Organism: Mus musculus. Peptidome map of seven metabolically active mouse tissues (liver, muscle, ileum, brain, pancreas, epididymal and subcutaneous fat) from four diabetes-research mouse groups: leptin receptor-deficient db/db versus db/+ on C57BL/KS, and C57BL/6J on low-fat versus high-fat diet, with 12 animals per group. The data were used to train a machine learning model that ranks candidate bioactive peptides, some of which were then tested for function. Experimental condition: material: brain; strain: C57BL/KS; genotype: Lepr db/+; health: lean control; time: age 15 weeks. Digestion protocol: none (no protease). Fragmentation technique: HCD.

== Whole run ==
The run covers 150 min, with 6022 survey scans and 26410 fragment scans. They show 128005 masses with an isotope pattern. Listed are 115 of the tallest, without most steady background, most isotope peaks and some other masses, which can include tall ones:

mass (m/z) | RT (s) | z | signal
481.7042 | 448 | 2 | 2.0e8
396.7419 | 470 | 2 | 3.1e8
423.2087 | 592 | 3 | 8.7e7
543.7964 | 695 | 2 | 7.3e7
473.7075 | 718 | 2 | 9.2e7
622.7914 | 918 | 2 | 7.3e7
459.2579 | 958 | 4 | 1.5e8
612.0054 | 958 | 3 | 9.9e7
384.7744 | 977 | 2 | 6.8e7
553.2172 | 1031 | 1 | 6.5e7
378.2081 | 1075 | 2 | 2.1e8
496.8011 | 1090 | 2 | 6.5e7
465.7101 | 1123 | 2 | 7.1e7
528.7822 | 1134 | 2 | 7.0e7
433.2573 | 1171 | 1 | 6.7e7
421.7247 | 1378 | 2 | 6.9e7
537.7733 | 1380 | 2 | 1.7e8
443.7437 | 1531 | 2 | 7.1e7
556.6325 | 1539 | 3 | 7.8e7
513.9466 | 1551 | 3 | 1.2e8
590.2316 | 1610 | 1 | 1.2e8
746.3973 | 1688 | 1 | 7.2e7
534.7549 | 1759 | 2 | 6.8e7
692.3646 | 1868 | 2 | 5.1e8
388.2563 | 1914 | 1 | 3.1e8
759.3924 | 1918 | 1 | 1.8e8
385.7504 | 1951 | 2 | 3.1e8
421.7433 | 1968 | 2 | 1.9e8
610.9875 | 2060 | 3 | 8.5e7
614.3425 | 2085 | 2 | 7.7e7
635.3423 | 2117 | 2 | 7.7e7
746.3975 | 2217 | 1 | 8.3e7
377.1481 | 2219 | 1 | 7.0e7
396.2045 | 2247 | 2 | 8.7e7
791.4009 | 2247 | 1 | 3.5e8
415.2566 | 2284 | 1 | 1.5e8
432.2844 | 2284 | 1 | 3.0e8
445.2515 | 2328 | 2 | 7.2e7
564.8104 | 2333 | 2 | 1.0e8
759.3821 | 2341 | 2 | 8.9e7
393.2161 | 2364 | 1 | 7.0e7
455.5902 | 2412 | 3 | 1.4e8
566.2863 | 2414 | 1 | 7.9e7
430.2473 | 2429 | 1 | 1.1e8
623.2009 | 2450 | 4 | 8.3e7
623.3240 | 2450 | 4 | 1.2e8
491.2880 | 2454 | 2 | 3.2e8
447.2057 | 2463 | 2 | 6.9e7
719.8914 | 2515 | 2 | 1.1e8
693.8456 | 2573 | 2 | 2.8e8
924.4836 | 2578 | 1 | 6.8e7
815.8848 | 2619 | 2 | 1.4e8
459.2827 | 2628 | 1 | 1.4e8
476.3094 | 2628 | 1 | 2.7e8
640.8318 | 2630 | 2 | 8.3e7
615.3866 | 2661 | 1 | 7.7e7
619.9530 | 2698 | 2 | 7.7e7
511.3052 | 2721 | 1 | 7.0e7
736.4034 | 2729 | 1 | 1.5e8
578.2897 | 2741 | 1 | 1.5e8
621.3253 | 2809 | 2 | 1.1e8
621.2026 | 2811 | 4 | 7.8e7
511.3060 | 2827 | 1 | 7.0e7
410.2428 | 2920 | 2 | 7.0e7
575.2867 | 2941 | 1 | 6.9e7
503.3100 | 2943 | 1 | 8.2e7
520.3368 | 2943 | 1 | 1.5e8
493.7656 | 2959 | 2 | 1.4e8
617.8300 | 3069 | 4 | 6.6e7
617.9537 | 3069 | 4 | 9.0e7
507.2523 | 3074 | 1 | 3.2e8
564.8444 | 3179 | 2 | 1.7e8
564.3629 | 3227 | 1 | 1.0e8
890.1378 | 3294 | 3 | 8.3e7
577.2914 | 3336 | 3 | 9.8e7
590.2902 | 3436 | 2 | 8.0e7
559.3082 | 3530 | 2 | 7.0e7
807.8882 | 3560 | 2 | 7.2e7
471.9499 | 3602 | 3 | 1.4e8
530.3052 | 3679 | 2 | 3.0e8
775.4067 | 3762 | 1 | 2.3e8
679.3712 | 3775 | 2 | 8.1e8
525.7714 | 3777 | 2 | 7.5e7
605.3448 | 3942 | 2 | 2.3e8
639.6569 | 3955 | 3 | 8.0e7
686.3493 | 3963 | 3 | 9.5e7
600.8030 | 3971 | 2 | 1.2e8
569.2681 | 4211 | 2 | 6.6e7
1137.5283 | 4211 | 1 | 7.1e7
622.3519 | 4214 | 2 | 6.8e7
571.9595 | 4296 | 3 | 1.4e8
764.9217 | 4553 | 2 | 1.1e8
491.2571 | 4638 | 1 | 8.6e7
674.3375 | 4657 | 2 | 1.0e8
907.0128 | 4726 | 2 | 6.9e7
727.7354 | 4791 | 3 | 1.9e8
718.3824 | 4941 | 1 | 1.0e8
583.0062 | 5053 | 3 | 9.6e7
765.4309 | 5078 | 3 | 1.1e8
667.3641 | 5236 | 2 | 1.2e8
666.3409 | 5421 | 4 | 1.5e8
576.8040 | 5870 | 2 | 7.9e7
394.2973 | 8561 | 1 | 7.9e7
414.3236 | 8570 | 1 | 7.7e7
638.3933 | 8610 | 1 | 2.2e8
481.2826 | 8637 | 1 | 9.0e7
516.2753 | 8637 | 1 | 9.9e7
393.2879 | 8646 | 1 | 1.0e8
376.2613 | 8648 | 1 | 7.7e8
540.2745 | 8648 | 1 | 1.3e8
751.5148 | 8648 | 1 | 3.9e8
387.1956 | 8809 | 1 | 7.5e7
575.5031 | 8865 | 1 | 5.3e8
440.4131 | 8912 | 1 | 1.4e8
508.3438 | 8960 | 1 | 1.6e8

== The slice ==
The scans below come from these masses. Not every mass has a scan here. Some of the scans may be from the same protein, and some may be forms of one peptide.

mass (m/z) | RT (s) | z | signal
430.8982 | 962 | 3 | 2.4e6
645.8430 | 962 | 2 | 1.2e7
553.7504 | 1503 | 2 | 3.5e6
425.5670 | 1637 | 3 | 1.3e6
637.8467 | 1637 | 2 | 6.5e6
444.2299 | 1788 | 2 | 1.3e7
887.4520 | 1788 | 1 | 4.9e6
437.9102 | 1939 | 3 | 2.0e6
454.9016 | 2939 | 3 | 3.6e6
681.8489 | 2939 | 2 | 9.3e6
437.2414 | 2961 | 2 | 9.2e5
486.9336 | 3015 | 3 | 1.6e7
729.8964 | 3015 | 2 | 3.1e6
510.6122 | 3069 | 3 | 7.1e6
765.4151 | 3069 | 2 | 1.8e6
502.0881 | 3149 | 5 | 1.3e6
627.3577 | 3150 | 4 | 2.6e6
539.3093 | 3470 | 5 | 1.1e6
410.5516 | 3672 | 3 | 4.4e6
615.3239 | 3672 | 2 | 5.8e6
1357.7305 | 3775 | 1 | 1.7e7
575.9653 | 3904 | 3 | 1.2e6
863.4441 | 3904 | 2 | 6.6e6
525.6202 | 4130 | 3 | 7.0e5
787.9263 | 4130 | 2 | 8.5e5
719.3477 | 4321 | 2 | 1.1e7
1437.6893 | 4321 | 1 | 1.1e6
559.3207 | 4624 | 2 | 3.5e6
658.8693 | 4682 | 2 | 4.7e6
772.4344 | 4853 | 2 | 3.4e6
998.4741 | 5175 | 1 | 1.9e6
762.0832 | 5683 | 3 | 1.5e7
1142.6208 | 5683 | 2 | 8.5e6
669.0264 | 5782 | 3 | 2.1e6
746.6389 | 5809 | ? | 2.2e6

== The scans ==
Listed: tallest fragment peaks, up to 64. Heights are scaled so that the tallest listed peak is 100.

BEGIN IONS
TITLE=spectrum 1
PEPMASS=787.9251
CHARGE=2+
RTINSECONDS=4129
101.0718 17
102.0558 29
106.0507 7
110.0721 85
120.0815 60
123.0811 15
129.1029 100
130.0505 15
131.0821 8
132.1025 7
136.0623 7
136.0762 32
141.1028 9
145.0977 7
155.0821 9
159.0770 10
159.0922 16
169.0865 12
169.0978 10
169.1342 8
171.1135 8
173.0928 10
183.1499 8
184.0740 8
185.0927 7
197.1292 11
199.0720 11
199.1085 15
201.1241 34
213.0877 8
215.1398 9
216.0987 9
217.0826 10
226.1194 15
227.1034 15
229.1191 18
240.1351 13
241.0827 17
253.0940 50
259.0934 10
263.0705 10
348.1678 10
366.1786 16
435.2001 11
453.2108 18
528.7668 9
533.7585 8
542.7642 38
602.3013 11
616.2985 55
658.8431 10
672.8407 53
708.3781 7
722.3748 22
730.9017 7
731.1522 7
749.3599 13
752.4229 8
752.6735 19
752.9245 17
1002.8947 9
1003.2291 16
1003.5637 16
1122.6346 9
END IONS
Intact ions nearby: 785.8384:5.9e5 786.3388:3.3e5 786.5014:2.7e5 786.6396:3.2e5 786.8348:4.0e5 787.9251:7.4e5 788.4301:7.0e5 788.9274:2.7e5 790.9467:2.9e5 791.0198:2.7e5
Sequences that fit:
- HDISPQAPTHFLVI (99%)
Source protein: Adenosine 5'-monophosphoramidase HINT1 (Hint1, P70349)
Fragment matches:
101.0718,immonium Q
110.0721,immonium H
120.0815,immonium F
132.1025,y1
253.0940,b2
348.1678,b3-H2O
366.1786,b3
435.2001,b4-H2O
453.2108,b4
533.7585,b10-H2O^2
542.7642,b10^2
616.2985,b11^2
672.8407,b12^2
722.3748,b13^2
749.3599,b7
1122.6346,y10

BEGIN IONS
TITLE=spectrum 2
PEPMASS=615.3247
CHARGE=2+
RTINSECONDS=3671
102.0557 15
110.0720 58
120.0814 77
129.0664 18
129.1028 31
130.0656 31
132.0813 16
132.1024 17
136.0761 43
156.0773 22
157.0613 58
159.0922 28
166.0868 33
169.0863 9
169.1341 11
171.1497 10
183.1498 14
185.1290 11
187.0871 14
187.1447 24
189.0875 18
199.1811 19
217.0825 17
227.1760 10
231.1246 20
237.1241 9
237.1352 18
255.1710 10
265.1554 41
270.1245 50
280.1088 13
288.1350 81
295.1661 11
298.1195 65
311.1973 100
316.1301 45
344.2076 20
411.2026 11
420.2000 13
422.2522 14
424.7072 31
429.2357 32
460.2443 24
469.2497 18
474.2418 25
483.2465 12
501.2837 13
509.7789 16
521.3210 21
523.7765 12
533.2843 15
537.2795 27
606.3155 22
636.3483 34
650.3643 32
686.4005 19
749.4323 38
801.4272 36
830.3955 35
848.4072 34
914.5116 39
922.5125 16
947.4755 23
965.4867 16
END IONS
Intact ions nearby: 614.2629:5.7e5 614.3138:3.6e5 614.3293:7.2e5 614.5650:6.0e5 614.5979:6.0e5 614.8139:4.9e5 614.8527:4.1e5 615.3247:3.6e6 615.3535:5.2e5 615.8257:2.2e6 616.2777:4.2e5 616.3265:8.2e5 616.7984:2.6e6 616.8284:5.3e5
Sequences that fit:
- EWLDGKHVVF (99%)
Source protein: Peptidyl-prolyl cis-trans isomerase A (Ppia, P17742)
Fragment matches:
102.0557,a1
110.0720,immonium H
120.0814,immonium F
159.0922,immonium W
166.0868,y1
237.1352,int. HV
265.1554,y2
288.1350,a2
298.1195,b2-H2O
316.1301,b2
411.2026,b3-H2O
422.2522,int. GKHV
424.7072,b7-H2O^2
474.2418,b8-H2O^2
483.2465,b8^2
501.2837,y4
523.7765,b9-H2O^2
606.3155,precursor-H2O^2
686.4005,y6
801.4272,y7
848.4072,b7-H2O
914.5116,y8
947.4755,b8-H2O
965.4867,b8

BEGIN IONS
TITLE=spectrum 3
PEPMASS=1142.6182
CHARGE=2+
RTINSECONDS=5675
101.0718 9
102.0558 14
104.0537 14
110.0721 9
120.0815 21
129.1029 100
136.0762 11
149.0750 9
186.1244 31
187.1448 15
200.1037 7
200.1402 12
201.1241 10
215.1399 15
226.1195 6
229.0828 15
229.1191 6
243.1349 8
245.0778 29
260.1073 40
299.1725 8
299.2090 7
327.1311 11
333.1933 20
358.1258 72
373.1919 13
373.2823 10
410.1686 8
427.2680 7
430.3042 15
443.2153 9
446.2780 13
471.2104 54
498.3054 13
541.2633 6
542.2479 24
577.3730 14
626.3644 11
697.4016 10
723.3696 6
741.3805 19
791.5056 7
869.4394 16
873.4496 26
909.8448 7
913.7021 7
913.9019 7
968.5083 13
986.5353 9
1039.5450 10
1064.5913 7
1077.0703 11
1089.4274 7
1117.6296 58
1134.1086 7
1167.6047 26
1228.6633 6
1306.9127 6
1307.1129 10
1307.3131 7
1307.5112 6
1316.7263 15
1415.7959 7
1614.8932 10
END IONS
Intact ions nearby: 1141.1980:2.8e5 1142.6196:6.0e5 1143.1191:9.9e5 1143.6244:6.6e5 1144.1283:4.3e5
Sequences that fit:
- (+42.01)-ADEIAKAQVAQPGGDTIFGKII (99%)
Source protein: Adenosine 5'-monophosphoramidase HINT1 (Hint1, P70349)
Fragment matches:
101.0718,immonium Q
102.0558,immonium E
120.0815,immonium F
186.1244,int. GK
187.1448,int. TI-CO
200.1037,int. AQ
200.1402,int. AK
215.1399,int. TI
226.1195,int. QP
229.0828,b2
243.1349,int. EI
245.0778,int. DE
299.1725,int. AQV
299.2090,int. GKI
327.1311,int. PGGD
333.1933,int. FGK
358.1258,b3
373.2823,y3
427.2680,int. KAQV
430.3042,y4
443.2153,a4
446.2780,int. IFGK
471.2104,b4
541.2633,int. PGGDTI
542.2479,b5
577.3730,y5
723.3696,b7-H2O
741.3805,b7
791.5056,y7
869.4394,b8
968.5083,b9
1039.5450,b10
1077.0703,b21^2
1117.6296,y11
1134.1086,precursor-NH3^2
1167.6047,b11
1228.6633,y12-NH3
1316.7263,y13
1415.7959,y14
1614.8932,y16

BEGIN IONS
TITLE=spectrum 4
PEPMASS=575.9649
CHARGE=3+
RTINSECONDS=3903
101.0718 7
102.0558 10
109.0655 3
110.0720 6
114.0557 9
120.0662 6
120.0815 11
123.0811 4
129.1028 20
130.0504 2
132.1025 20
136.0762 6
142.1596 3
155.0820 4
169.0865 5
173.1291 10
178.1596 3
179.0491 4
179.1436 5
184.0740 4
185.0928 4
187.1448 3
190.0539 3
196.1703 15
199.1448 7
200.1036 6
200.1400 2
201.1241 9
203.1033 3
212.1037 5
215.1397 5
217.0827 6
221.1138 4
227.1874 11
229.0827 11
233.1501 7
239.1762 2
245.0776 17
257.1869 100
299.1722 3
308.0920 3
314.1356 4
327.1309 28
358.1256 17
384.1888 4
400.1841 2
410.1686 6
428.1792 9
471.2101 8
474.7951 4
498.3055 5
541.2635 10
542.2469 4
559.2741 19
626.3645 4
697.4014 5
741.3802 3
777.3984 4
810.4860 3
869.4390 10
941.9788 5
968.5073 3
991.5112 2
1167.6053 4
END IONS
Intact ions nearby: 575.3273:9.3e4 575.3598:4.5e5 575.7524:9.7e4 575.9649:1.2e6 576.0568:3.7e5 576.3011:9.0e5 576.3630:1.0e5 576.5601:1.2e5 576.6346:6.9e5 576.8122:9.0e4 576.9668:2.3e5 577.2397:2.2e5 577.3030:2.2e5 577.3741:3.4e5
Compared with scan 3, this peptide measures about 558.35 Da lighter. Recurring here: scan 3's b2, b3, b4, b5, b7, b8, b9 and b11. Shifted by that mass: that scan's y7 to 233.1501 (y2 here), y11 to 559.2741 (y6 here).
Sequences that fit:
- (+42.01)-ADEIAKAQVAQPGGDTI (99%)
Source protein: Adenosine 5'-monophosphoramidase HINT1 (Hint1, P70349)
Fragment matches:
101.0718,immonium Q
102.0558,immonium E
114.0557,b1
132.1025,y1
212.1037,int. PGG
215.1397,y2-H2O
229.0827,b2
233.1501,y2
299.1722,int. AQV
327.1309,int. PGGD
358.1256,b3
428.1792,int. PGGDT
471.2101,b4
541.2635,y6-H2O
542.2469,b5
559.2741,y6
741.3802,b7
869.4390,b8
968.5073,b9
1167.6053,b11

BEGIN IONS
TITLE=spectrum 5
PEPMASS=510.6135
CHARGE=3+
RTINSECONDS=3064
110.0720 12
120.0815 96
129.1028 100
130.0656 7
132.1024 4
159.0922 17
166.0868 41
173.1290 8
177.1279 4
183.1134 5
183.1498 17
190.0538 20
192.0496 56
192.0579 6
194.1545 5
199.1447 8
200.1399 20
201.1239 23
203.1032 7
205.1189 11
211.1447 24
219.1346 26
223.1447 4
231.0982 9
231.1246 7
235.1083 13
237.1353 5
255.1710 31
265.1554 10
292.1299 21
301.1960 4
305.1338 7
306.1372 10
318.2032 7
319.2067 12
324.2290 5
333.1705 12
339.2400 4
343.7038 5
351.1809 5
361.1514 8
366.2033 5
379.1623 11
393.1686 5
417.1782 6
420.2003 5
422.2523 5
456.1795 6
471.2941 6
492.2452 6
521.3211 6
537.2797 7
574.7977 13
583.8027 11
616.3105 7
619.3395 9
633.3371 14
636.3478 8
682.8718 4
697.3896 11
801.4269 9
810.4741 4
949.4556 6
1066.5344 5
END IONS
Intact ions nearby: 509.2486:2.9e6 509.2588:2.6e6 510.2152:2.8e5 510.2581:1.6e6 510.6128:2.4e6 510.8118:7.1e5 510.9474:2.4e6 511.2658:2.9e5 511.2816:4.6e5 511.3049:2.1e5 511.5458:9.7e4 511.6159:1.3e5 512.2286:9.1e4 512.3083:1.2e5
Against scan 2, this peptide measures about 300.18 Da heavier. Shared peaks include that scan's y1, y2 and y7. Shifted by that mass, divided by the ion's charge: scan 2's b2 to 616.3105 (b5 here), b8^2 to 633.3371 (b11^2 here).
Sequences that fit:
- AKTEWLDGKHVVF (99%)
Source protein: Peptidyl-prolyl cis-trans isomerase A (Ppia, P17742)
Fragment matches:
110.0720,immonium H
120.0815,immonium F
159.0922,immonium W
166.0868,y1
183.1134,b2-NH3
200.1399,b2
265.1554,y2
343.7038,y6^2
417.1782,int. TEW
422.2523,int. GKHV
574.7977,b10-H2O^2
583.8027,b10^2
616.3105,b5
633.3371,b11^2
682.8718,b12^2
801.4269,y7

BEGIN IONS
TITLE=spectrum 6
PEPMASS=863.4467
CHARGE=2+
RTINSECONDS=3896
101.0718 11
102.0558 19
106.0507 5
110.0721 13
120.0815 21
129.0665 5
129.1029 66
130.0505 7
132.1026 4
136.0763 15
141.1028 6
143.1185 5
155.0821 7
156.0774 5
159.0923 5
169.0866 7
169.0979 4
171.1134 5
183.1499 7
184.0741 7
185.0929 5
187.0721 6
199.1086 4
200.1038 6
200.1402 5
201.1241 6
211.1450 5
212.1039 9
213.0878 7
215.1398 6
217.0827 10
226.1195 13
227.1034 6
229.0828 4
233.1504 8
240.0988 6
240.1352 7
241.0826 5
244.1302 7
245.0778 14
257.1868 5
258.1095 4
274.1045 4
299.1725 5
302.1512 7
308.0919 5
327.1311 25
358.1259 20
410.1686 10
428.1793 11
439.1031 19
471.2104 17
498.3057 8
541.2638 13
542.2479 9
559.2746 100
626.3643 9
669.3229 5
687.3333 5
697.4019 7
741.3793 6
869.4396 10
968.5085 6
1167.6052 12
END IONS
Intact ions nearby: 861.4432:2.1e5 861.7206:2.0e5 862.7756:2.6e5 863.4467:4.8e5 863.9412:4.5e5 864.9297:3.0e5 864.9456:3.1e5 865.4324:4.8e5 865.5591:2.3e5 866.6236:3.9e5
Same neutral mass as scan 4, in a different charge state and at about the same time. The peaks in common include scan 4's b5, b7, b8, b9, b11, y1, y2 and y6.
Sequences that fit:
- (+42.01)-ADEIAKAQVAQPGGDTI (99%)
Source protein: Adenosine 5'-monophosphoramidase HINT1 (Hint1, P70349)
Fragment matches:
101.0718,immonium Q
102.0558,immonium E
132.1026,y1
212.1039,int. PGG
215.1398,y2-H2O
229.0828,b2
233.1504,y2
274.1045,int. GDT
299.1725,int. AQV
327.1311,int. PGGD
358.1259,b3
428.1793,int. PGGDT
471.2104,b4
541.2638,y6-H2O
542.2479,b5
559.2746,y6
669.3229,y7-H2O
687.3333,y7
741.3793,b7
869.4396,b8
968.5085,b9
1167.6052,b11

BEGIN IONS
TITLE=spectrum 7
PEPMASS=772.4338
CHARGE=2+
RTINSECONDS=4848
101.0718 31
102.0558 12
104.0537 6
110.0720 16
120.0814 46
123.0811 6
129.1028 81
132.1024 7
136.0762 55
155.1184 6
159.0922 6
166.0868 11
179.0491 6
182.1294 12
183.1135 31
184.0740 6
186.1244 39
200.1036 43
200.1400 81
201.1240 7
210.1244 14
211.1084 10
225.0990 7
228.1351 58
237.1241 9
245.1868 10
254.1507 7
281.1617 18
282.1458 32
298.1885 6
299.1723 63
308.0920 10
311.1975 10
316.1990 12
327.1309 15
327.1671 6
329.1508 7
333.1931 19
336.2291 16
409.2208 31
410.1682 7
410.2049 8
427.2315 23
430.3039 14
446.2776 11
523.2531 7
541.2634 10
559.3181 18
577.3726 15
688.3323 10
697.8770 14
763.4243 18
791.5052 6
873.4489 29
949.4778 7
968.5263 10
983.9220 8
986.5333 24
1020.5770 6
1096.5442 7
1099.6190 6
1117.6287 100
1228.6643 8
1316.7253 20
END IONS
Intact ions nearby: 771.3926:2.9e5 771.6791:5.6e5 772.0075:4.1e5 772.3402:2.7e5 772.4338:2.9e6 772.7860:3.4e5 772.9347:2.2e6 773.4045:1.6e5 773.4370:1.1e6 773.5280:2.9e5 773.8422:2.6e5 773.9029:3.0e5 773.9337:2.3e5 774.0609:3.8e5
Against scan 3, this peptide measures about 740.37 Da lighter. Shared peaks include scan 3's y4, y5, y7, y11 and y13. Moved by the same mass: that scan's b9 to 228.1351 (b2 here), b10 to 299.1723 (b3 here), b11 to 427.2315 (b4 here).
Sequences that fit:
- QVAQPGGDTIFGKII (99%)
Source protein: Adenosine 5'-monophosphoramidase HINT1 (Hint1, P70349)
Fragment matches:
101.0718,a1
120.0814,immonium F
132.1024,y1
186.1244,int. GK
200.1036,int. AQ
200.1400,a2
210.1244,b2-H2O
211.1084,b2-NH3
228.1351,b2
245.1868,y2
281.1617,b3-H2O
282.1458,b3-NH3
299.1723,b3
327.1309,int. PGGD
333.1931,int. FGK
409.2208,b4-H2O
410.2049,b4-NH3
427.2315,b4
430.3039,y4
446.2776,int. IFGK
541.2634,int. PGGDTI
559.3181,y11^2
577.3726,y5
697.8770,b14-H2O^2
763.4243,precursor-H2O^2
791.5052,y7
949.4778,b10-H2O
1020.5770,y10
1096.5442,b11-H2O
1099.6190,y11-H2O
1117.6287,y11
1228.6643,y12-NH3
1316.7253,y13

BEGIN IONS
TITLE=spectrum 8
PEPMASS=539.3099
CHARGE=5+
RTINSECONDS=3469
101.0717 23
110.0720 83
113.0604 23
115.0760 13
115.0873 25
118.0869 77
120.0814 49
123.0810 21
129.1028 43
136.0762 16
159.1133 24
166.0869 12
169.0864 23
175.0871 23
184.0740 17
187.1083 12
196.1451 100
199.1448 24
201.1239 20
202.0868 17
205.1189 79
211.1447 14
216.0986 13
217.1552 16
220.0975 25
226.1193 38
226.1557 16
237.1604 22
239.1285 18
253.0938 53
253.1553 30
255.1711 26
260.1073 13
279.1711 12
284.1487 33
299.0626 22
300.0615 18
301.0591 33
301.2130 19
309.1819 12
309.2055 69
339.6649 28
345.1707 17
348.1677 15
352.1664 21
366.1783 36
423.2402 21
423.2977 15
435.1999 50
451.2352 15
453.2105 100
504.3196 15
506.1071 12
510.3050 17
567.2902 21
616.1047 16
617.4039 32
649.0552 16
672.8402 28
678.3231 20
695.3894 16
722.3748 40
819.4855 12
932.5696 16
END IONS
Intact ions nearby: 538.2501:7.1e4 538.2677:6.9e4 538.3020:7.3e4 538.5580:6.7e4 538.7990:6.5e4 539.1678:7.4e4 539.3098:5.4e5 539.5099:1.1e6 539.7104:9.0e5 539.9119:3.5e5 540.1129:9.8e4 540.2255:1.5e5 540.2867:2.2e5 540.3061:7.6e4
Relative to scan 1, this peptide measures about 1117.68 Da heavier. Recurring here: that scan's b2, b3, b4, b12^2 and b13^2.
Sequences that fit:
- HDISPQAPTHFLVIPKKHISQISV (90%)
Source protein: Adenosine 5'-monophosphoramidase HINT1 (Hint1, P70349)
Fragment matches:
101.0717,immonium Q
110.0720,immonium H
118.0869,y1
120.0814,immonium F
187.1083,y2-H2O
205.1189,y2
253.0938,b2
339.6649,b6^2
348.1677,b3-H2O
366.1783,b3
423.2977,int. LVIP
435.1999,b4-H2O
453.2105,b4
672.8402,b12^2
678.3231,b6
695.3894,int. PTHFLV
722.3748,b13^2

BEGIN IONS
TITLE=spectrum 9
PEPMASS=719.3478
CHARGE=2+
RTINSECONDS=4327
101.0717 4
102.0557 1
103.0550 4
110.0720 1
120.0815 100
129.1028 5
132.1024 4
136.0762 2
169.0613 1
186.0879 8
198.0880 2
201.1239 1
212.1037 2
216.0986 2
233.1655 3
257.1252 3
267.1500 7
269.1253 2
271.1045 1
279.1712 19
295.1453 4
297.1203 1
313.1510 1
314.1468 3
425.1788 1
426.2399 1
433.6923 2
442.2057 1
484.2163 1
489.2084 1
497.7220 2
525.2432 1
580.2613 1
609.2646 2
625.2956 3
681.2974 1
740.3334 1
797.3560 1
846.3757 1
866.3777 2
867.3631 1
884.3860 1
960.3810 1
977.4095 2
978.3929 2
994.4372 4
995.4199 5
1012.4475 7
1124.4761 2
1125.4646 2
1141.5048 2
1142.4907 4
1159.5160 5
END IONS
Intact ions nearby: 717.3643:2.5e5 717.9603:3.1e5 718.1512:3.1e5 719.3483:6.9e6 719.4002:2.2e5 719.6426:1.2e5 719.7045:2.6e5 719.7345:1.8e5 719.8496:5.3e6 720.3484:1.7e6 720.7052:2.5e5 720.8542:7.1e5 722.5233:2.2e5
Sequences that fit:
- ANAGPNTNGSQFFI (99%)
Source protein: Peptidyl-prolyl cis-trans isomerase A (Ppia, P17742) (or a close relative)
Fragment matches:
101.0717,immonium Q
120.0815,immonium F
132.1024,y1
169.0613,b2-NH3
186.0879,b2
198.0880,int. NT-H2O
212.1037,int. PN
216.0986,int. NT
257.1252,b3
267.1500,int. FF-CO
269.1253,int. GPN
279.1712,y2
295.1453,int. FF
297.1203,b4-NH3
313.1510,int. PNT
314.1468,b4
426.2399,y3
484.2163,int. PNTNG
525.2432,b6
609.2646,b7-NH3
740.3334,b8
797.3560,b9
866.3777,b10-H2O
867.3631,b10-NH3
884.3860,b10
994.4372,b11-H2O
995.4199,b11-NH3
1012.4475,b11
1141.5048,b12-H2O
1142.4907,b12-NH3
1159.5160,b12

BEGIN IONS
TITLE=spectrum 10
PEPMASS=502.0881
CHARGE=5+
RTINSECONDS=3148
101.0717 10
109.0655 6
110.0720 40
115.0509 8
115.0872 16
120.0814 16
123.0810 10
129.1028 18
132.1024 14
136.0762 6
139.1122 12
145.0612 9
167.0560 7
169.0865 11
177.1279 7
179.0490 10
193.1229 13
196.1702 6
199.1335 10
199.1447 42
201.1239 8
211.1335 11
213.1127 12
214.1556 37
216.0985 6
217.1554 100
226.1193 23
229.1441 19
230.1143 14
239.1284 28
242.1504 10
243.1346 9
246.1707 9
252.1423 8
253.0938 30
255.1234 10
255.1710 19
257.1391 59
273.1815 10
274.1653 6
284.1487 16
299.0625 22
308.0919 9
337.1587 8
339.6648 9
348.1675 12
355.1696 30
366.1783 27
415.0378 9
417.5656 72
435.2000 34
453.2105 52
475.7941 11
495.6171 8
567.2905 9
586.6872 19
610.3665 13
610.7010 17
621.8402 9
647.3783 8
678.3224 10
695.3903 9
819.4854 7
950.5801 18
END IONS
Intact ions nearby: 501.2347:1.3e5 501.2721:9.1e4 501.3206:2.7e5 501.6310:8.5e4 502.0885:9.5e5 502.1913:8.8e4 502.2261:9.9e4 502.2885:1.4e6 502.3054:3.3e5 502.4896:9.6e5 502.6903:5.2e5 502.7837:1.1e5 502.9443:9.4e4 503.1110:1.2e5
Against scan 8, this peptide measures about 186.11 Da lighter. The peaks in common include scan 8's b2, b3, b4, b6 and b6^2.
Sequences that fit:
- HDISPQAPTHFLVIPKKHISQI (90%)
Source protein: Adenosine 5'-monophosphoramidase HINT1 (Hint1, P70349)
Fragment matches:
101.0717,immonium Q
110.0720,immonium H
120.0814,immonium F
132.1024,y1
242.1504,y2-H2O
243.1346,y2-NH3
253.0938,b2
339.6648,b6^2
348.1675,b3-H2O
366.1783,b3
435.2000,b4-H2O
453.2105,b4
475.7941,y8^2
586.6872,y15^3
610.3665,y16^3
610.7010,y16^3 iso1
678.3224,b6
695.3903,int. PTHFLV
950.5801,y8

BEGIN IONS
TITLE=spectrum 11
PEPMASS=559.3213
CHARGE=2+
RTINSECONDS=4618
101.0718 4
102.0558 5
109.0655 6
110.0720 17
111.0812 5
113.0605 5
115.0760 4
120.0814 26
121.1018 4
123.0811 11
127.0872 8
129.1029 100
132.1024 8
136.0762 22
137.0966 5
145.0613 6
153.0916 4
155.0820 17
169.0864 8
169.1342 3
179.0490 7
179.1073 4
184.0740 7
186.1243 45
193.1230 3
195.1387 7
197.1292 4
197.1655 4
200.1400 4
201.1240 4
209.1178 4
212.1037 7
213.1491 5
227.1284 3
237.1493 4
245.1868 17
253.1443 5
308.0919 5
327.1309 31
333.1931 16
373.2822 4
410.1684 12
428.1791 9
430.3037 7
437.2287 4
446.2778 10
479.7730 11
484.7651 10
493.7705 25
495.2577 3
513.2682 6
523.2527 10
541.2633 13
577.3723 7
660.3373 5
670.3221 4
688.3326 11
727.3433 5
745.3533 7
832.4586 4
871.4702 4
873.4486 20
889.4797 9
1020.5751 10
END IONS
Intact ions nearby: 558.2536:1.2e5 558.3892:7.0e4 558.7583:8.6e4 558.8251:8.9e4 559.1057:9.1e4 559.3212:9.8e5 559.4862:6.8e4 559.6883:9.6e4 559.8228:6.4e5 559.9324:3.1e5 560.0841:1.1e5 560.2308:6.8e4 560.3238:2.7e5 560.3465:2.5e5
Relative to scan 7, the neutral mass is about 426.23 Da lighter. The peaks in common include scan 7's y1, y2, y4, y5 and y10.
Sequences that fit:
- PGGDTIFGKII (99%)
Source protein: Adenosine 5'-monophosphoramidase HINT1 (Hint1, P70349)
Fragment matches:
120.0814,immonium F
127.0872,a2
132.1024,y1
155.0820,b2
186.1243,int. GK
212.1037,b3
245.1868,y2
327.1309,b4
333.1931,int. FGK
373.2822,y3
410.1684,b5-H2O
428.1791,b5
430.3037,y4
437.2287,b9^2
446.2778,int. IFGK
484.7651,b10-H2O^2
493.7705,b10^2
513.2682,a6
523.2527,b6-H2O
541.2633,b6
577.3723,y5
660.3373,a7
670.3221,b7-H2O
688.3326,b7
727.3433,b8-H2O
745.3533,b8
873.4486,b9
1020.5751,y10

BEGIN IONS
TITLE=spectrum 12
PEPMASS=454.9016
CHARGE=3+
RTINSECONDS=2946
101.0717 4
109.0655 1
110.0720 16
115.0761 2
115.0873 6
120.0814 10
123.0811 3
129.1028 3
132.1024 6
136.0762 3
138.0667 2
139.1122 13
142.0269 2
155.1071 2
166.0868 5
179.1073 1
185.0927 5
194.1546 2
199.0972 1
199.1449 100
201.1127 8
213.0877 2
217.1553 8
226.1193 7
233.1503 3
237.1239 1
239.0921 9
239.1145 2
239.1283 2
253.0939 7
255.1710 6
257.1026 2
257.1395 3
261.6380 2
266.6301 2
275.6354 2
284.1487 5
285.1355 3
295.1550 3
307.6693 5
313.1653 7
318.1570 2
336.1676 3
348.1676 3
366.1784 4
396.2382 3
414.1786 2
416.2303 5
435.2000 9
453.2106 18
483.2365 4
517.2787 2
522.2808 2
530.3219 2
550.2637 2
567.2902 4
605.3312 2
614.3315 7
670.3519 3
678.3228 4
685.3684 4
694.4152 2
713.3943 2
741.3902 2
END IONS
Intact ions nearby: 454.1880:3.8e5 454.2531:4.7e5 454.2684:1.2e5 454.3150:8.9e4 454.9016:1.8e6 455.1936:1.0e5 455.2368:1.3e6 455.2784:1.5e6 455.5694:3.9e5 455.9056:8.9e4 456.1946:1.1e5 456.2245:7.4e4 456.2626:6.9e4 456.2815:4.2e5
Compared with scan 1, this peptide measures about 212.15 Da lighter. Recurring here: that scan's b2, b3, b4 and y1.
Sequences that fit:
- HDISPQAPTHFL (99%)
Source protein: Adenosine 5'-monophosphoramidase HINT1 (Hint1, P70349)
Fragment matches:
101.0717,immonium Q
110.0720,immonium H
120.0814,immonium F
132.1024,y1
253.0939,b2
266.6301,b5-H2O^2
275.6354,b5^2
307.6693,y5^2
318.1570,int. PTH-H2O
336.1676,int. PTH
348.1676,b3-H2O
366.1784,b3
416.2303,y3
435.2000,b4-H2O
453.2106,b4
483.2365,int. PTHF
517.2787,y4
550.2637,b5
614.3315,y5
678.3228,b6
685.3684,y6

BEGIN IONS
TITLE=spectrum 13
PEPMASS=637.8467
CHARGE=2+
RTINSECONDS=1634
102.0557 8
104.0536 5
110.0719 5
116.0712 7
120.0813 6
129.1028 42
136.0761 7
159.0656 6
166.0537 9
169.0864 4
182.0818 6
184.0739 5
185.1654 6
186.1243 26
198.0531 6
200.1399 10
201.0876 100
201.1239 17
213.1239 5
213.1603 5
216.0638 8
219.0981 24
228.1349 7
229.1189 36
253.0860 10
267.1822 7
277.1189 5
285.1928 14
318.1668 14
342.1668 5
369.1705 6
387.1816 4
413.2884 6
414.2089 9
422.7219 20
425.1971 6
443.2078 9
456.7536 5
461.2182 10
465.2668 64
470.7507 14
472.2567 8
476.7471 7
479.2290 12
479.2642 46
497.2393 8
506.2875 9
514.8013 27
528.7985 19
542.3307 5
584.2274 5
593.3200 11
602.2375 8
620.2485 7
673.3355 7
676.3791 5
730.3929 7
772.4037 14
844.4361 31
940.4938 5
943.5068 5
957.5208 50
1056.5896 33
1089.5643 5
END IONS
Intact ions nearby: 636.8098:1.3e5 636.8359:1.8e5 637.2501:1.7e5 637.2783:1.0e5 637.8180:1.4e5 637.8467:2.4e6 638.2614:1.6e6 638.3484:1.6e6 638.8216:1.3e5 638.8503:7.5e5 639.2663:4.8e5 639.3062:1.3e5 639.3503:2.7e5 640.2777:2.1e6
Sequences that fit:
- GKVKEGMNIVEA (99%)
Source protein: Peptidyl-prolyl cis-trans isomerase A (Ppia, P17742)
Fragment matches:
102.0557,immonium E
104.0536,immonium M
185.1654,int. IV-CO
186.1243,b2
200.1399,int. NI-CO
201.0876,y2-H2O
201.1239,int. VE-CO
213.1603,int. IV
219.0981,y2
228.1349,int. NI
229.1189,int. VE
267.1822,b3-H2O
285.1928,b3
318.1668,y3
413.2884,b4
414.2089,b8-NH3^2
422.7219,b8^2
470.7507,b9-NH3^2
479.2642,b9^2
528.7985,b10^2
542.3307,b5
593.3200,b11^2
730.3929,b7
844.4361,b8
940.4938,b9-NH3
957.5208,b9
1056.5896,b10
1089.5643,y10

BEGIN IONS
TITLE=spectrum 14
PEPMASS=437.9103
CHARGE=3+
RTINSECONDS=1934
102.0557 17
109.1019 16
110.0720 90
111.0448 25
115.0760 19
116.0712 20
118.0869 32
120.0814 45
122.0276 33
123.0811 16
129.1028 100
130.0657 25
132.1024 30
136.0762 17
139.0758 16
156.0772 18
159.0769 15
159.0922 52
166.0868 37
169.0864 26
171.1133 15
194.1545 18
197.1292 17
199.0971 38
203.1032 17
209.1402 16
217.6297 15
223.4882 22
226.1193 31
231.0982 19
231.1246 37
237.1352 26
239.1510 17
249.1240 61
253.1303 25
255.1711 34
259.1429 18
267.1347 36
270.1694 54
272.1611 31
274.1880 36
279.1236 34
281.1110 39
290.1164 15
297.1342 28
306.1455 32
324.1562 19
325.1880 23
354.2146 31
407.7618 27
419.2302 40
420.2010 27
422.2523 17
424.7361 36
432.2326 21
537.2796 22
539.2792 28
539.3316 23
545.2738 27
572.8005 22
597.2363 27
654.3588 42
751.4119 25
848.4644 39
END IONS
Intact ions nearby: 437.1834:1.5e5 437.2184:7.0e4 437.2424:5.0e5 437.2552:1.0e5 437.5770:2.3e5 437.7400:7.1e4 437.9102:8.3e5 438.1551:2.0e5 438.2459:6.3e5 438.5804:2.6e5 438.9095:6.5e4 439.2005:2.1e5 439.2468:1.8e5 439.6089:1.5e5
Sequences that fit:
- KTEWLDGKHVV (99%)
Source protein: Peptidyl-prolyl cis-trans isomerase A (Ppia, P17742)
Fragment matches:
102.0557,immonium E
110.0720,immonium H
118.0869,y1
159.0922,immonium W
270.1694,y5^2
354.2146,y3
422.2523,int. GKHV
432.2326,precursor-NH3^3
539.2792,b9-H2O^2
539.3316,y5
545.2738,b4
654.3588,y6

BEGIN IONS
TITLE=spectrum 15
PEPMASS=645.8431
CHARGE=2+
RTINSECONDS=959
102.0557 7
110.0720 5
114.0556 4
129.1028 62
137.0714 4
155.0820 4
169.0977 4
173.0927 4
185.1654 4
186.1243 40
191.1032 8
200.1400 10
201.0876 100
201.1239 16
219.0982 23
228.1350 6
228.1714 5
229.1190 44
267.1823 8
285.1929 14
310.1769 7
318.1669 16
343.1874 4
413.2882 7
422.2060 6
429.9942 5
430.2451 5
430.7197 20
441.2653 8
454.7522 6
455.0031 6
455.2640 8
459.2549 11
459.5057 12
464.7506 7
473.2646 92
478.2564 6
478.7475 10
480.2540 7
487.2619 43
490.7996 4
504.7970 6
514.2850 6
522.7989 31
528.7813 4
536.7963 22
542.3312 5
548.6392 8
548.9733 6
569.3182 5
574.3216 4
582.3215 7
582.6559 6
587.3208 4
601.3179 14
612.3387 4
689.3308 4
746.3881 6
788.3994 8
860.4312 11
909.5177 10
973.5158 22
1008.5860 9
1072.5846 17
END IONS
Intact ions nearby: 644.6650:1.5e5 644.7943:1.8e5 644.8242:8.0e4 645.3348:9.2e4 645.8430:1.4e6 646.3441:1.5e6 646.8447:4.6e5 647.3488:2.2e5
Against scan 13, this peptide measures about 15.99 Da heavier. Shared peaks include scan 13's b2, b3, b4, b5, y2 and y3. Moved by the same mass, divided by the ion's charge: scan 13's b7 to 746.3881, b8 to 860.4312, b8^2 to 430.7197, b9 to 973.5158, b9^2 to 487.2619.
Sequences that fit:
- GKVKEGM(+15.99)NIVEA (99%)
Source protein: Peptidyl-prolyl cis-trans isomerase A (Ppia, P17742)
Fragment matches:
102.0557,immonium E
169.0977,b2-NH3
186.1243,b2
200.1400,int. NI-CO
201.0876,y2-H2O
201.1239,int. VE-CO
219.0982,y2
228.1350,int. NI
228.1714,int. KV
229.1190,int. VE
267.1823,b3-H2O
285.1929,b3
318.1669,y3
413.2882,b4
422.2060,b8-NH3^2
430.7197,b8^2
478.2564,b9-H2O^2
478.7475,b9-NH3^2
487.2619,b9^2
536.7963,b10^2
542.3312,b5
582.3215,b6-NH3
601.3179,b11^2
746.3881,b7
860.4312,b8
909.5177,b9-CH4SO
973.5158,b9
1008.5860,b10-CH4SO
1072.5846,b10

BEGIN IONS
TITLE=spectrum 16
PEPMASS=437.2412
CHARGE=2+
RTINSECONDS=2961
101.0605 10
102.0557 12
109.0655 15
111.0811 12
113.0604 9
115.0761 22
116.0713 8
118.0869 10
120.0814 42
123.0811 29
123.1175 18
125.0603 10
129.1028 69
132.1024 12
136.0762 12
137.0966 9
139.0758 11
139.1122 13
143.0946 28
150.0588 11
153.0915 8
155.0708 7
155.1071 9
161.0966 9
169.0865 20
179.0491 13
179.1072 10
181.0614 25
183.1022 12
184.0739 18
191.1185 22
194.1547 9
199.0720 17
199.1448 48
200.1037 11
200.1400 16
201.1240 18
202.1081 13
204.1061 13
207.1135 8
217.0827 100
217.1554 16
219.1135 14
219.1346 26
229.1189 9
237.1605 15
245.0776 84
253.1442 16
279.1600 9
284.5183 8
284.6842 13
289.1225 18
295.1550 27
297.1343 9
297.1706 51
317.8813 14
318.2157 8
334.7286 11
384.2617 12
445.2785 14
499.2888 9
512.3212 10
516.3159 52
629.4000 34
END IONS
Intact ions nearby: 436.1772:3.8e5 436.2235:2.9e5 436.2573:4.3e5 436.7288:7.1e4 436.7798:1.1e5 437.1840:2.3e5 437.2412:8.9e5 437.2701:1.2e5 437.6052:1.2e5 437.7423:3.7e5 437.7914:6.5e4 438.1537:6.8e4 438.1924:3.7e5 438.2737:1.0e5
Sequences that fit:
- DEIAKAQV (85%)
Source protein: Adenosine 5'-monophosphoramidase HINT1 (Hint1, P70349)
Fragment matches:
102.0557,immonium E
118.0869,y1
217.0827,a2
229.1189,y2-NH3
245.0776,b2
384.2617,int. IAKA
445.2785,y4
499.2888,y5-NH3
516.3159,y5
629.4000,y6

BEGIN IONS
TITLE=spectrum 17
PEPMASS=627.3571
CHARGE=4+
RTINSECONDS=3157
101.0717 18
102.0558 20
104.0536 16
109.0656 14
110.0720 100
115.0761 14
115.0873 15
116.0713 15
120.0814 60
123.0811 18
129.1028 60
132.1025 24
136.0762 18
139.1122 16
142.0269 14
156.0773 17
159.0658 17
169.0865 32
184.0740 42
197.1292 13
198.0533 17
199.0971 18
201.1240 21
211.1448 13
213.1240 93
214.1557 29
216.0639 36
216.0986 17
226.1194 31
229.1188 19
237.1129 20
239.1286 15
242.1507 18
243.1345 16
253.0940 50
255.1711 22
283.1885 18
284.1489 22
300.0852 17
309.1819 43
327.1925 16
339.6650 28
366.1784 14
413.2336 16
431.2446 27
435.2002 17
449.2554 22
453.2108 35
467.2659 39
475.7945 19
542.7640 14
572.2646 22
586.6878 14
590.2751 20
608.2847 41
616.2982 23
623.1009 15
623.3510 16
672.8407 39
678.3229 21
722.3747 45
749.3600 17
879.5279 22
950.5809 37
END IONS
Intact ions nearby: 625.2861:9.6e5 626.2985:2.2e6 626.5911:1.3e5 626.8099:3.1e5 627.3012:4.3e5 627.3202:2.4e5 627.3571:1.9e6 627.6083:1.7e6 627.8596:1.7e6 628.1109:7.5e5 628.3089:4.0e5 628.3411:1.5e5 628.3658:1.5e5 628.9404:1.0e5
The same neutral mass as scan 10, in a different charge state and at about the same time. Recurring here: scan 10's b3, b4, b6, b6^2, y1, y8, y8^2 and y15^3.
Sequences that fit:
- HDISPQAPTHFLVIPKKHISQI (99%)
Source protein: Adenosine 5'-monophosphoramidase HINT1 (Hint1, P70349)
Fragment matches:
101.0717,immonium Q
110.0720,immonium H
120.0814,immonium F
132.1025,y1
242.1507,y2-H2O
243.1345,y2-NH3
253.0940,b2
339.6650,b6^2
366.1784,b3
435.2002,b4-H2O
453.2108,b4
475.7945,y8^2
542.7640,b10^2
586.6878,y15^3
616.2982,b11^2
623.1009,precursor-NH3^4
623.3510,precursor-NH3^4 iso1
672.8407,b12^2
678.3229,b6
722.3747,b13^2
749.3600,b7
879.5279,y15^2
950.5809,y8

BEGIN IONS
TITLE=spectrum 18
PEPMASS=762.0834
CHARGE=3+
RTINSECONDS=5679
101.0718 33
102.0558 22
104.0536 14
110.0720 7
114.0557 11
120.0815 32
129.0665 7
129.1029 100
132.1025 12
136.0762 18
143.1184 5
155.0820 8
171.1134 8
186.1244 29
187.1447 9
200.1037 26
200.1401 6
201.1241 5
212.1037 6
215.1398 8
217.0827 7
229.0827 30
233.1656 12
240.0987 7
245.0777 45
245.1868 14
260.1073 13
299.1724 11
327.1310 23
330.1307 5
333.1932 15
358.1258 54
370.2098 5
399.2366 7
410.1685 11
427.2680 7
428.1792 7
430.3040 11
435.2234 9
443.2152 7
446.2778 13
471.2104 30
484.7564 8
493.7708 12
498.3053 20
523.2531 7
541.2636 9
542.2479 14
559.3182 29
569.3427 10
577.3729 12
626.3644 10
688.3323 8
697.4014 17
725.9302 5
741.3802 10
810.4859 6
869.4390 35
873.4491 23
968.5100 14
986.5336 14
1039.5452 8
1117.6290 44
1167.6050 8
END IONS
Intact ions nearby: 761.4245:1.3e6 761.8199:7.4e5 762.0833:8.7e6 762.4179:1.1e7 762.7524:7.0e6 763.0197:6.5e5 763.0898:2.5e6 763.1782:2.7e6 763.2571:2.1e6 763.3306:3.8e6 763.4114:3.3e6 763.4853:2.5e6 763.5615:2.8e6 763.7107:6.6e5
The same neutral mass as scan 3, in a different charge state and at about the same time. Recurring here: that scan's b7, b8, b9, b10, b11, y4, y5 and y11.
Sequences that fit:
- (+42.01)-ADEIAKAQVAQPGGDTIFGKII (99%)
Source protein: Adenosine 5'-monophosphoramidase HINT1 (Hint1, P70349)
Fragment matches:
101.0718,immonium Q
102.0558,immonium E
114.0557,b1
120.0815,immonium F
132.1025,y1
187.1447,y3^2
212.1037,int. PGG
229.0827,b2
245.1868,y2
299.1724,int. AQV
327.1310,int. PGGD
330.1307,a3
333.1932,int. FGK
358.1258,b3
370.2098,int. AQVA
399.2366,int. AKAQ
427.2680,int. KAQV
428.1792,int. PGGDT
430.3040,y4
435.2234,b8^2
443.2152,a4
446.2778,int. IFGK
471.2104,b4
484.7564,b9^2
541.2636,int. PGGDTI
542.2479,b5
559.3182,y11^2
577.3729,y5
741.3802,b7
869.4390,b8
968.5100,b9
1039.5452,b10
1117.6290,y11
1167.6050,b11

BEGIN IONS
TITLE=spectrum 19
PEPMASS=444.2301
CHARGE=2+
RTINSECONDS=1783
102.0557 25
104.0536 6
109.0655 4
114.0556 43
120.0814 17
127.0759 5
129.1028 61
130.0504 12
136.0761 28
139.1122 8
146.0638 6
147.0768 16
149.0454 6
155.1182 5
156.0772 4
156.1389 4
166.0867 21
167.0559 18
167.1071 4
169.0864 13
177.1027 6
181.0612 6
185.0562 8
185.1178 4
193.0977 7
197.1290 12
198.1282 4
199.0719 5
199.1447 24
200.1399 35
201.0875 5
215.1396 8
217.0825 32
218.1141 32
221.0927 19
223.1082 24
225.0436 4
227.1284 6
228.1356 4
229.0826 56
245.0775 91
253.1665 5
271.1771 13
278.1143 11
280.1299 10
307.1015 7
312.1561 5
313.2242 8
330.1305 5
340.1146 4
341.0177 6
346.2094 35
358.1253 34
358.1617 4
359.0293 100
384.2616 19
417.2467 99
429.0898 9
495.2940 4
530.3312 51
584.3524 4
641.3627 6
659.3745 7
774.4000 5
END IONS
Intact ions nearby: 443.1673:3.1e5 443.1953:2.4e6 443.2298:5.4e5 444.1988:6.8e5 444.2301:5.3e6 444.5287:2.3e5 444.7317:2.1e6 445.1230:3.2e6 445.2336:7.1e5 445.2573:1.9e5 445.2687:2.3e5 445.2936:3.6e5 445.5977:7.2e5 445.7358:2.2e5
Against scan 4, the neutral mass is about 838.43 Da lighter. The peaks in common include that scan's b1, b2 and b3.
Sequences that fit:
- (+42.01)-ADEIAKAQ (99%)
Source protein: Adenosine 5'-monophosphoramidase HINT1 (Hint1, P70349)
Fragment matches:
102.0557,immonium E
114.0556,b1
130.0504,y1-NH3
147.0768,y1
201.0875,a2
218.1141,y2
229.0826,b2
271.1771,int. AKA
313.2242,int. IAK
330.1305,a3
340.1146,b3-H2O
346.2094,y3
358.1253,b3
358.1617,int. DEI
384.2616,int. IAKA
417.2467,y4
530.3312,y5
641.3627,y6-H2O
659.3745,y6
774.4000,y7

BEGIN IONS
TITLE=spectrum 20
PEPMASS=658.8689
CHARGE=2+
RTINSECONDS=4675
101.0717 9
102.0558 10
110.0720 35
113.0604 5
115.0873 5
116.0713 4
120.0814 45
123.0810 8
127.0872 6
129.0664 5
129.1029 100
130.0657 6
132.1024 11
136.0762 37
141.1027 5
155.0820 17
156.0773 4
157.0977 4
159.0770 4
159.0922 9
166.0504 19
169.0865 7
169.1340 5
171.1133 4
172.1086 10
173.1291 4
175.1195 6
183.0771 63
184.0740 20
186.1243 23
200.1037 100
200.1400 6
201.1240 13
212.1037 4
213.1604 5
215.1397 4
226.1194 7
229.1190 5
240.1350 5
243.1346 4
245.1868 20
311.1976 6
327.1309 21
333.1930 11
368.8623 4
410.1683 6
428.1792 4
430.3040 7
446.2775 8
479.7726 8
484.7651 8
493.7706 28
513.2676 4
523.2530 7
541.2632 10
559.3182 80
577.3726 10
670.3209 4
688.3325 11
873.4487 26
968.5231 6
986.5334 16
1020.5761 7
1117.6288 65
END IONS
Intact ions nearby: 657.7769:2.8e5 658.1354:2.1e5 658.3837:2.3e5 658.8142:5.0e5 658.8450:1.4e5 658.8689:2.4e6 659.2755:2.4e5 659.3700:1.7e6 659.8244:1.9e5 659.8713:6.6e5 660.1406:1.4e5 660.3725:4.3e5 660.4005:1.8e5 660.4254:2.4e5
Compared with scan 11, the neutral mass is about 199.10 Da heavier. Shared peaks include that scan's y1, y2, y4, y5 and y10.
Sequences that fit:
- AQPGGDTIFGKII (99%)
Source protein: Adenosine 5'-monophosphoramidase HINT1 (Hint1, P70349)
Fragment matches:
101.0717,immonium Q
120.0814,immonium F
127.0872,int. PG-CO
132.1024,y1
155.0820,int. PG
172.1086,a2
183.0771,b2-NH3
186.1243,int. GK
200.1037,b2
212.1037,int. PGG
215.1397,int. TI
226.1194,int. QP
245.1868,y2
327.1309,int. PGGD
333.1930,int. FGK
428.1792,int. PGGDT
430.3040,y4
446.2775,int. IFGK
541.2632,int. PGGDTI
559.3182,y11^2
577.3726,y5
1020.5761,y10
1117.6288,y11

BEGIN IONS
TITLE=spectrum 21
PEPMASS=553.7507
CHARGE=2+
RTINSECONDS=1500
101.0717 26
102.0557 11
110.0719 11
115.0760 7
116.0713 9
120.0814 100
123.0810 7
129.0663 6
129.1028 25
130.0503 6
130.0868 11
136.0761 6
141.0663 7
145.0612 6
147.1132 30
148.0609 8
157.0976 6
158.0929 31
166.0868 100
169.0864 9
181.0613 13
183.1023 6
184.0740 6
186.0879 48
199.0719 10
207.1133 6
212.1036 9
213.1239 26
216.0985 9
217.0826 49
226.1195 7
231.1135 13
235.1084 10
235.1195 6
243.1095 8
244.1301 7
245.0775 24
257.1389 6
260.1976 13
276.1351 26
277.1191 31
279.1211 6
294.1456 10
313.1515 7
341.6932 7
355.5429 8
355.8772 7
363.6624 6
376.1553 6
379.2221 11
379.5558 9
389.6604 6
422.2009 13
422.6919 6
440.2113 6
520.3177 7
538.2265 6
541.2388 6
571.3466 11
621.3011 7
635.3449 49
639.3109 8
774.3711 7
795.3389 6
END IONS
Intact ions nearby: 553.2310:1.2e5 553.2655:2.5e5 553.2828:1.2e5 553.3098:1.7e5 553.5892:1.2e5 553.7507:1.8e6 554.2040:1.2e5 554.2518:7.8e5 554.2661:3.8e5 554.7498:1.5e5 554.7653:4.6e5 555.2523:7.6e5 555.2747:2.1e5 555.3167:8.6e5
Sequences that fit:
- NAGPNTNGSQF (80%)
Source protein: Peptidyl-prolyl cis-trans isomerase A (Ppia, P17742) (or a close relative), if the peptide is right
Fragment matches:
101.0717,immonium Q
120.0814,immonium F
158.0929,a2
166.0868,y1
186.0879,b2
226.1195,int. AGP
243.1095,b3
276.1351,y2-H2O
277.1191,y2-NH3
294.1456,y2
313.1515,int. PNT
538.2265,b6-NH3
795.3389,b9-H2O

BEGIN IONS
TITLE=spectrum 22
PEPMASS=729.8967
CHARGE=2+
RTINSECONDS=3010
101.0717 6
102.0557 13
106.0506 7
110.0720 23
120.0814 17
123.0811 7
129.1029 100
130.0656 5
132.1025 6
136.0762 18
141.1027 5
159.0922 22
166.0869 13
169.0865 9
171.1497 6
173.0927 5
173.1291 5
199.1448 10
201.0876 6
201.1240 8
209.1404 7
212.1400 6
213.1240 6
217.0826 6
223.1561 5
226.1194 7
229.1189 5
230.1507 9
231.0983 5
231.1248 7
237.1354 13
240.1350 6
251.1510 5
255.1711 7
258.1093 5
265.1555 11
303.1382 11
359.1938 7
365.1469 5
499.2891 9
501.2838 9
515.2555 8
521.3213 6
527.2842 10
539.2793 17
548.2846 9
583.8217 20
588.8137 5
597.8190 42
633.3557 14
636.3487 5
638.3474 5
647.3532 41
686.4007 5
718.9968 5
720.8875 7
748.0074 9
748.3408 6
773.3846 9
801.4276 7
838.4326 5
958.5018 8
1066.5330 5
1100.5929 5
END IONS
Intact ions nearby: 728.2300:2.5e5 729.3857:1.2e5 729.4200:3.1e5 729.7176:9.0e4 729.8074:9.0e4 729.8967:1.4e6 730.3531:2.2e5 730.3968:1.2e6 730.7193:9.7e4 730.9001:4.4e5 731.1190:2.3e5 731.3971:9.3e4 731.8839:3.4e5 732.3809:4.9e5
Against scan 5, this peptide measures about 71.04 Da lighter. Recurring here: that scan's y1, y2 and y7. Moved by the same mass, divided by the ion's charge: scan 5's b10^2 to 548.2846 (b9^2 here), b11^2 to 597.8190 (b10^2 here), b12^2 to 647.3532 (b11^2 here).
Sequences that fit:
- KTEWLDGKHVVF (99%)
Source protein: Peptidyl-prolyl cis-trans isomerase A (Ppia, P17742)
Fragment matches:
102.0557,immonium E
110.0720,immonium H
120.0814,immonium F
159.0922,immonium W
166.0869,y1
171.1497,int. VV-CO
199.1448,int. VV
201.1240,int. LD-CO
209.1404,int. HV-CO
212.1400,b2-H2O
213.1240,b2-NH3
229.1189,int. LD
230.1507,b2
231.0983,int. TE
237.1354,int. HV
265.1555,y2
359.1938,b3
501.2838,y4
539.2793,b9-H2O^2
548.2846,b9^2
588.8137,b10-H2O^2
597.8190,b10^2
638.3474,b11-H2O^2
647.3532,b11^2
686.4007,y6
720.8875,precursor-H2O^2
773.3846,b6
801.4276,y7
958.5018,b8
1100.5929,y9

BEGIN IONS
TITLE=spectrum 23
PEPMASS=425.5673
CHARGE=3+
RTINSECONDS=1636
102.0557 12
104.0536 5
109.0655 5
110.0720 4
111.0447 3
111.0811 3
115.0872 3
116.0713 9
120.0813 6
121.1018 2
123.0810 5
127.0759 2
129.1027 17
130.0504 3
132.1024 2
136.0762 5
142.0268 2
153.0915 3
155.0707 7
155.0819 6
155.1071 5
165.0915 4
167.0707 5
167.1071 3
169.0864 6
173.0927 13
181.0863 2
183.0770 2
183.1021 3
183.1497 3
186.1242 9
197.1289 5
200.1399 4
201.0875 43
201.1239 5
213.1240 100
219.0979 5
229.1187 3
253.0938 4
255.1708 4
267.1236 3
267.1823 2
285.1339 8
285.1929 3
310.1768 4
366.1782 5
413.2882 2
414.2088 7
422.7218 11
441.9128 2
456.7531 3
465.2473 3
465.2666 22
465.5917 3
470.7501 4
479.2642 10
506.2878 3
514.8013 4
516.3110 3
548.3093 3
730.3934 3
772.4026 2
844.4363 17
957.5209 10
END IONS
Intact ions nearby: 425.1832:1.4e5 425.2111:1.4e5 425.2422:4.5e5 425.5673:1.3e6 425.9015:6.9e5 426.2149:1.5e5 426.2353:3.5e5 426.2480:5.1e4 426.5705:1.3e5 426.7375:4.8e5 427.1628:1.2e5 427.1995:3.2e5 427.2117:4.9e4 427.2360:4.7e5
Same neutral mass as scan 13, at another charge and at about the same time. The peaks in common include scan 13's b3, b4, b7, b8, b8^2, b9, b9^2 and y2.
Sequences that fit:
- GKVKEGMNIVEA (99%)
Source protein: Peptidyl-prolyl cis-trans isomerase A (Ppia, P17742)
Fragment matches:
102.0557,immonium E
104.0536,immonium M
186.1242,b2
201.0875,y2-H2O
219.0979,y2
267.1823,b3-H2O
285.1929,b3
413.2882,b4
414.2088,b8-NH3^2
422.7218,b8^2
470.7501,b9-NH3^2
479.2642,b9^2
730.3934,b7
844.4363,b8
957.5209,b9

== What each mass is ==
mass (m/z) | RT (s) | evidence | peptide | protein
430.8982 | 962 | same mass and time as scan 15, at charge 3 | GKVKEGM(+15.99)NIVEA | Ppia
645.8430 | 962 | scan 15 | GKVKEGM(+15.99)NIVEA | Ppia
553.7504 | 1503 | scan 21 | NAGPNTNGSQF (uncertain) | Ppia (or a close relative), if the peptide is right
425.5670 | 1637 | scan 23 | GKVKEGMNIVEA | Ppia
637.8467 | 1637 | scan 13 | GKVKEGMNIVEA | Ppia
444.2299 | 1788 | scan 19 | (+42.01)-ADEIAKAQ | Hint1
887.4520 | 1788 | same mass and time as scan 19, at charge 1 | (+42.01)-ADEIAKAQ | Hint1
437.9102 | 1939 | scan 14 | KTEWLDGKHVV | Ppia
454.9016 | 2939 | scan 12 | HDISPQAPTHFL | Hint1
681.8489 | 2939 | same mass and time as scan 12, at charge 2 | HDISPQAPTHFL | Hint1
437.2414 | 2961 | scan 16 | DEIAKAQV | Hint1
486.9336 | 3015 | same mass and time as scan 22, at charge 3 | KTEWLDGKHVVF | Ppia
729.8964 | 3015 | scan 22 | KTEWLDGKHVVF | Ppia
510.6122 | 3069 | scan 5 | AKTEWLDGKHVVF | Ppia
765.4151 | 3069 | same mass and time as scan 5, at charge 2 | AKTEWLDGKHVVF | Ppia
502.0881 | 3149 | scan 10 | HDISPQAPTHFLVIPKKHISQI | Hint1
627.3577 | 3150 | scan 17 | HDISPQAPTHFLVIPKKHISQI | Hint1
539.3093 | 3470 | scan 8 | HDISPQAPTHFLVIPKKHISQISV | Hint1
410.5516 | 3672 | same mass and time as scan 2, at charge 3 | EWLDGKHVVF | Ppia
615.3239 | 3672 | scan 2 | EWLDGKHVVF | Ppia
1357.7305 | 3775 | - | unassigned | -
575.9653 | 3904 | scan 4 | (+42.01)-ADEIAKAQVAQPGGDTI | Hint1
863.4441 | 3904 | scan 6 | (+42.01)-ADEIAKAQVAQPGGDTI | Hint1
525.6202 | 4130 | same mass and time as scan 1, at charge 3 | HDISPQAPTHFLVI | Hint1
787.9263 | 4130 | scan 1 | HDISPQAPTHFLVI | Hint1
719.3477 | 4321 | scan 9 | ANAGPNTNGSQFFI | Ppia (or a close relative)
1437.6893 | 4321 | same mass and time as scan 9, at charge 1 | ANAGPNTNGSQFFI | Ppia (or a close relative)
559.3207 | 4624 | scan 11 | PGGDTIFGKII | Hint1
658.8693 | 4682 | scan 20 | AQPGGDTIFGKII | Hint1
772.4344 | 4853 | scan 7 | QVAQPGGDTIFGKII | Hint1
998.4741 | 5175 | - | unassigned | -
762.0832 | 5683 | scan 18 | (+42.01)-ADEIAKAQVAQPGGDTIFGKII | Hint1
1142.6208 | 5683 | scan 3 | (+42.01)-ADEIAKAQVAQPGGDTIFGKII | Hint1
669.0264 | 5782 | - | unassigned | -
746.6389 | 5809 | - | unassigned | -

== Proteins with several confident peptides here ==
- Scans 1, 3, 4, 6, 7, 8, 10, 11, 12, 16, 17, 18, 19 and 20: 11 peptides of Adenosine 5'-monophosphoramidase HINT1 (Hint1, P70349). These scans cover residues 2-23 and 42-65 of its 126 residues.
- Scans 2, 5, 9, 13, 14, 15, 22 and 23: 6 peptides of Peptidyl-prolyl cis-trans isomerase A (Ppia, P17742). These scans cover residues 101-114 and 117-141 of its 164 residues. 1 of the peptides could also come from a close relative. Scan 21 may belong here too.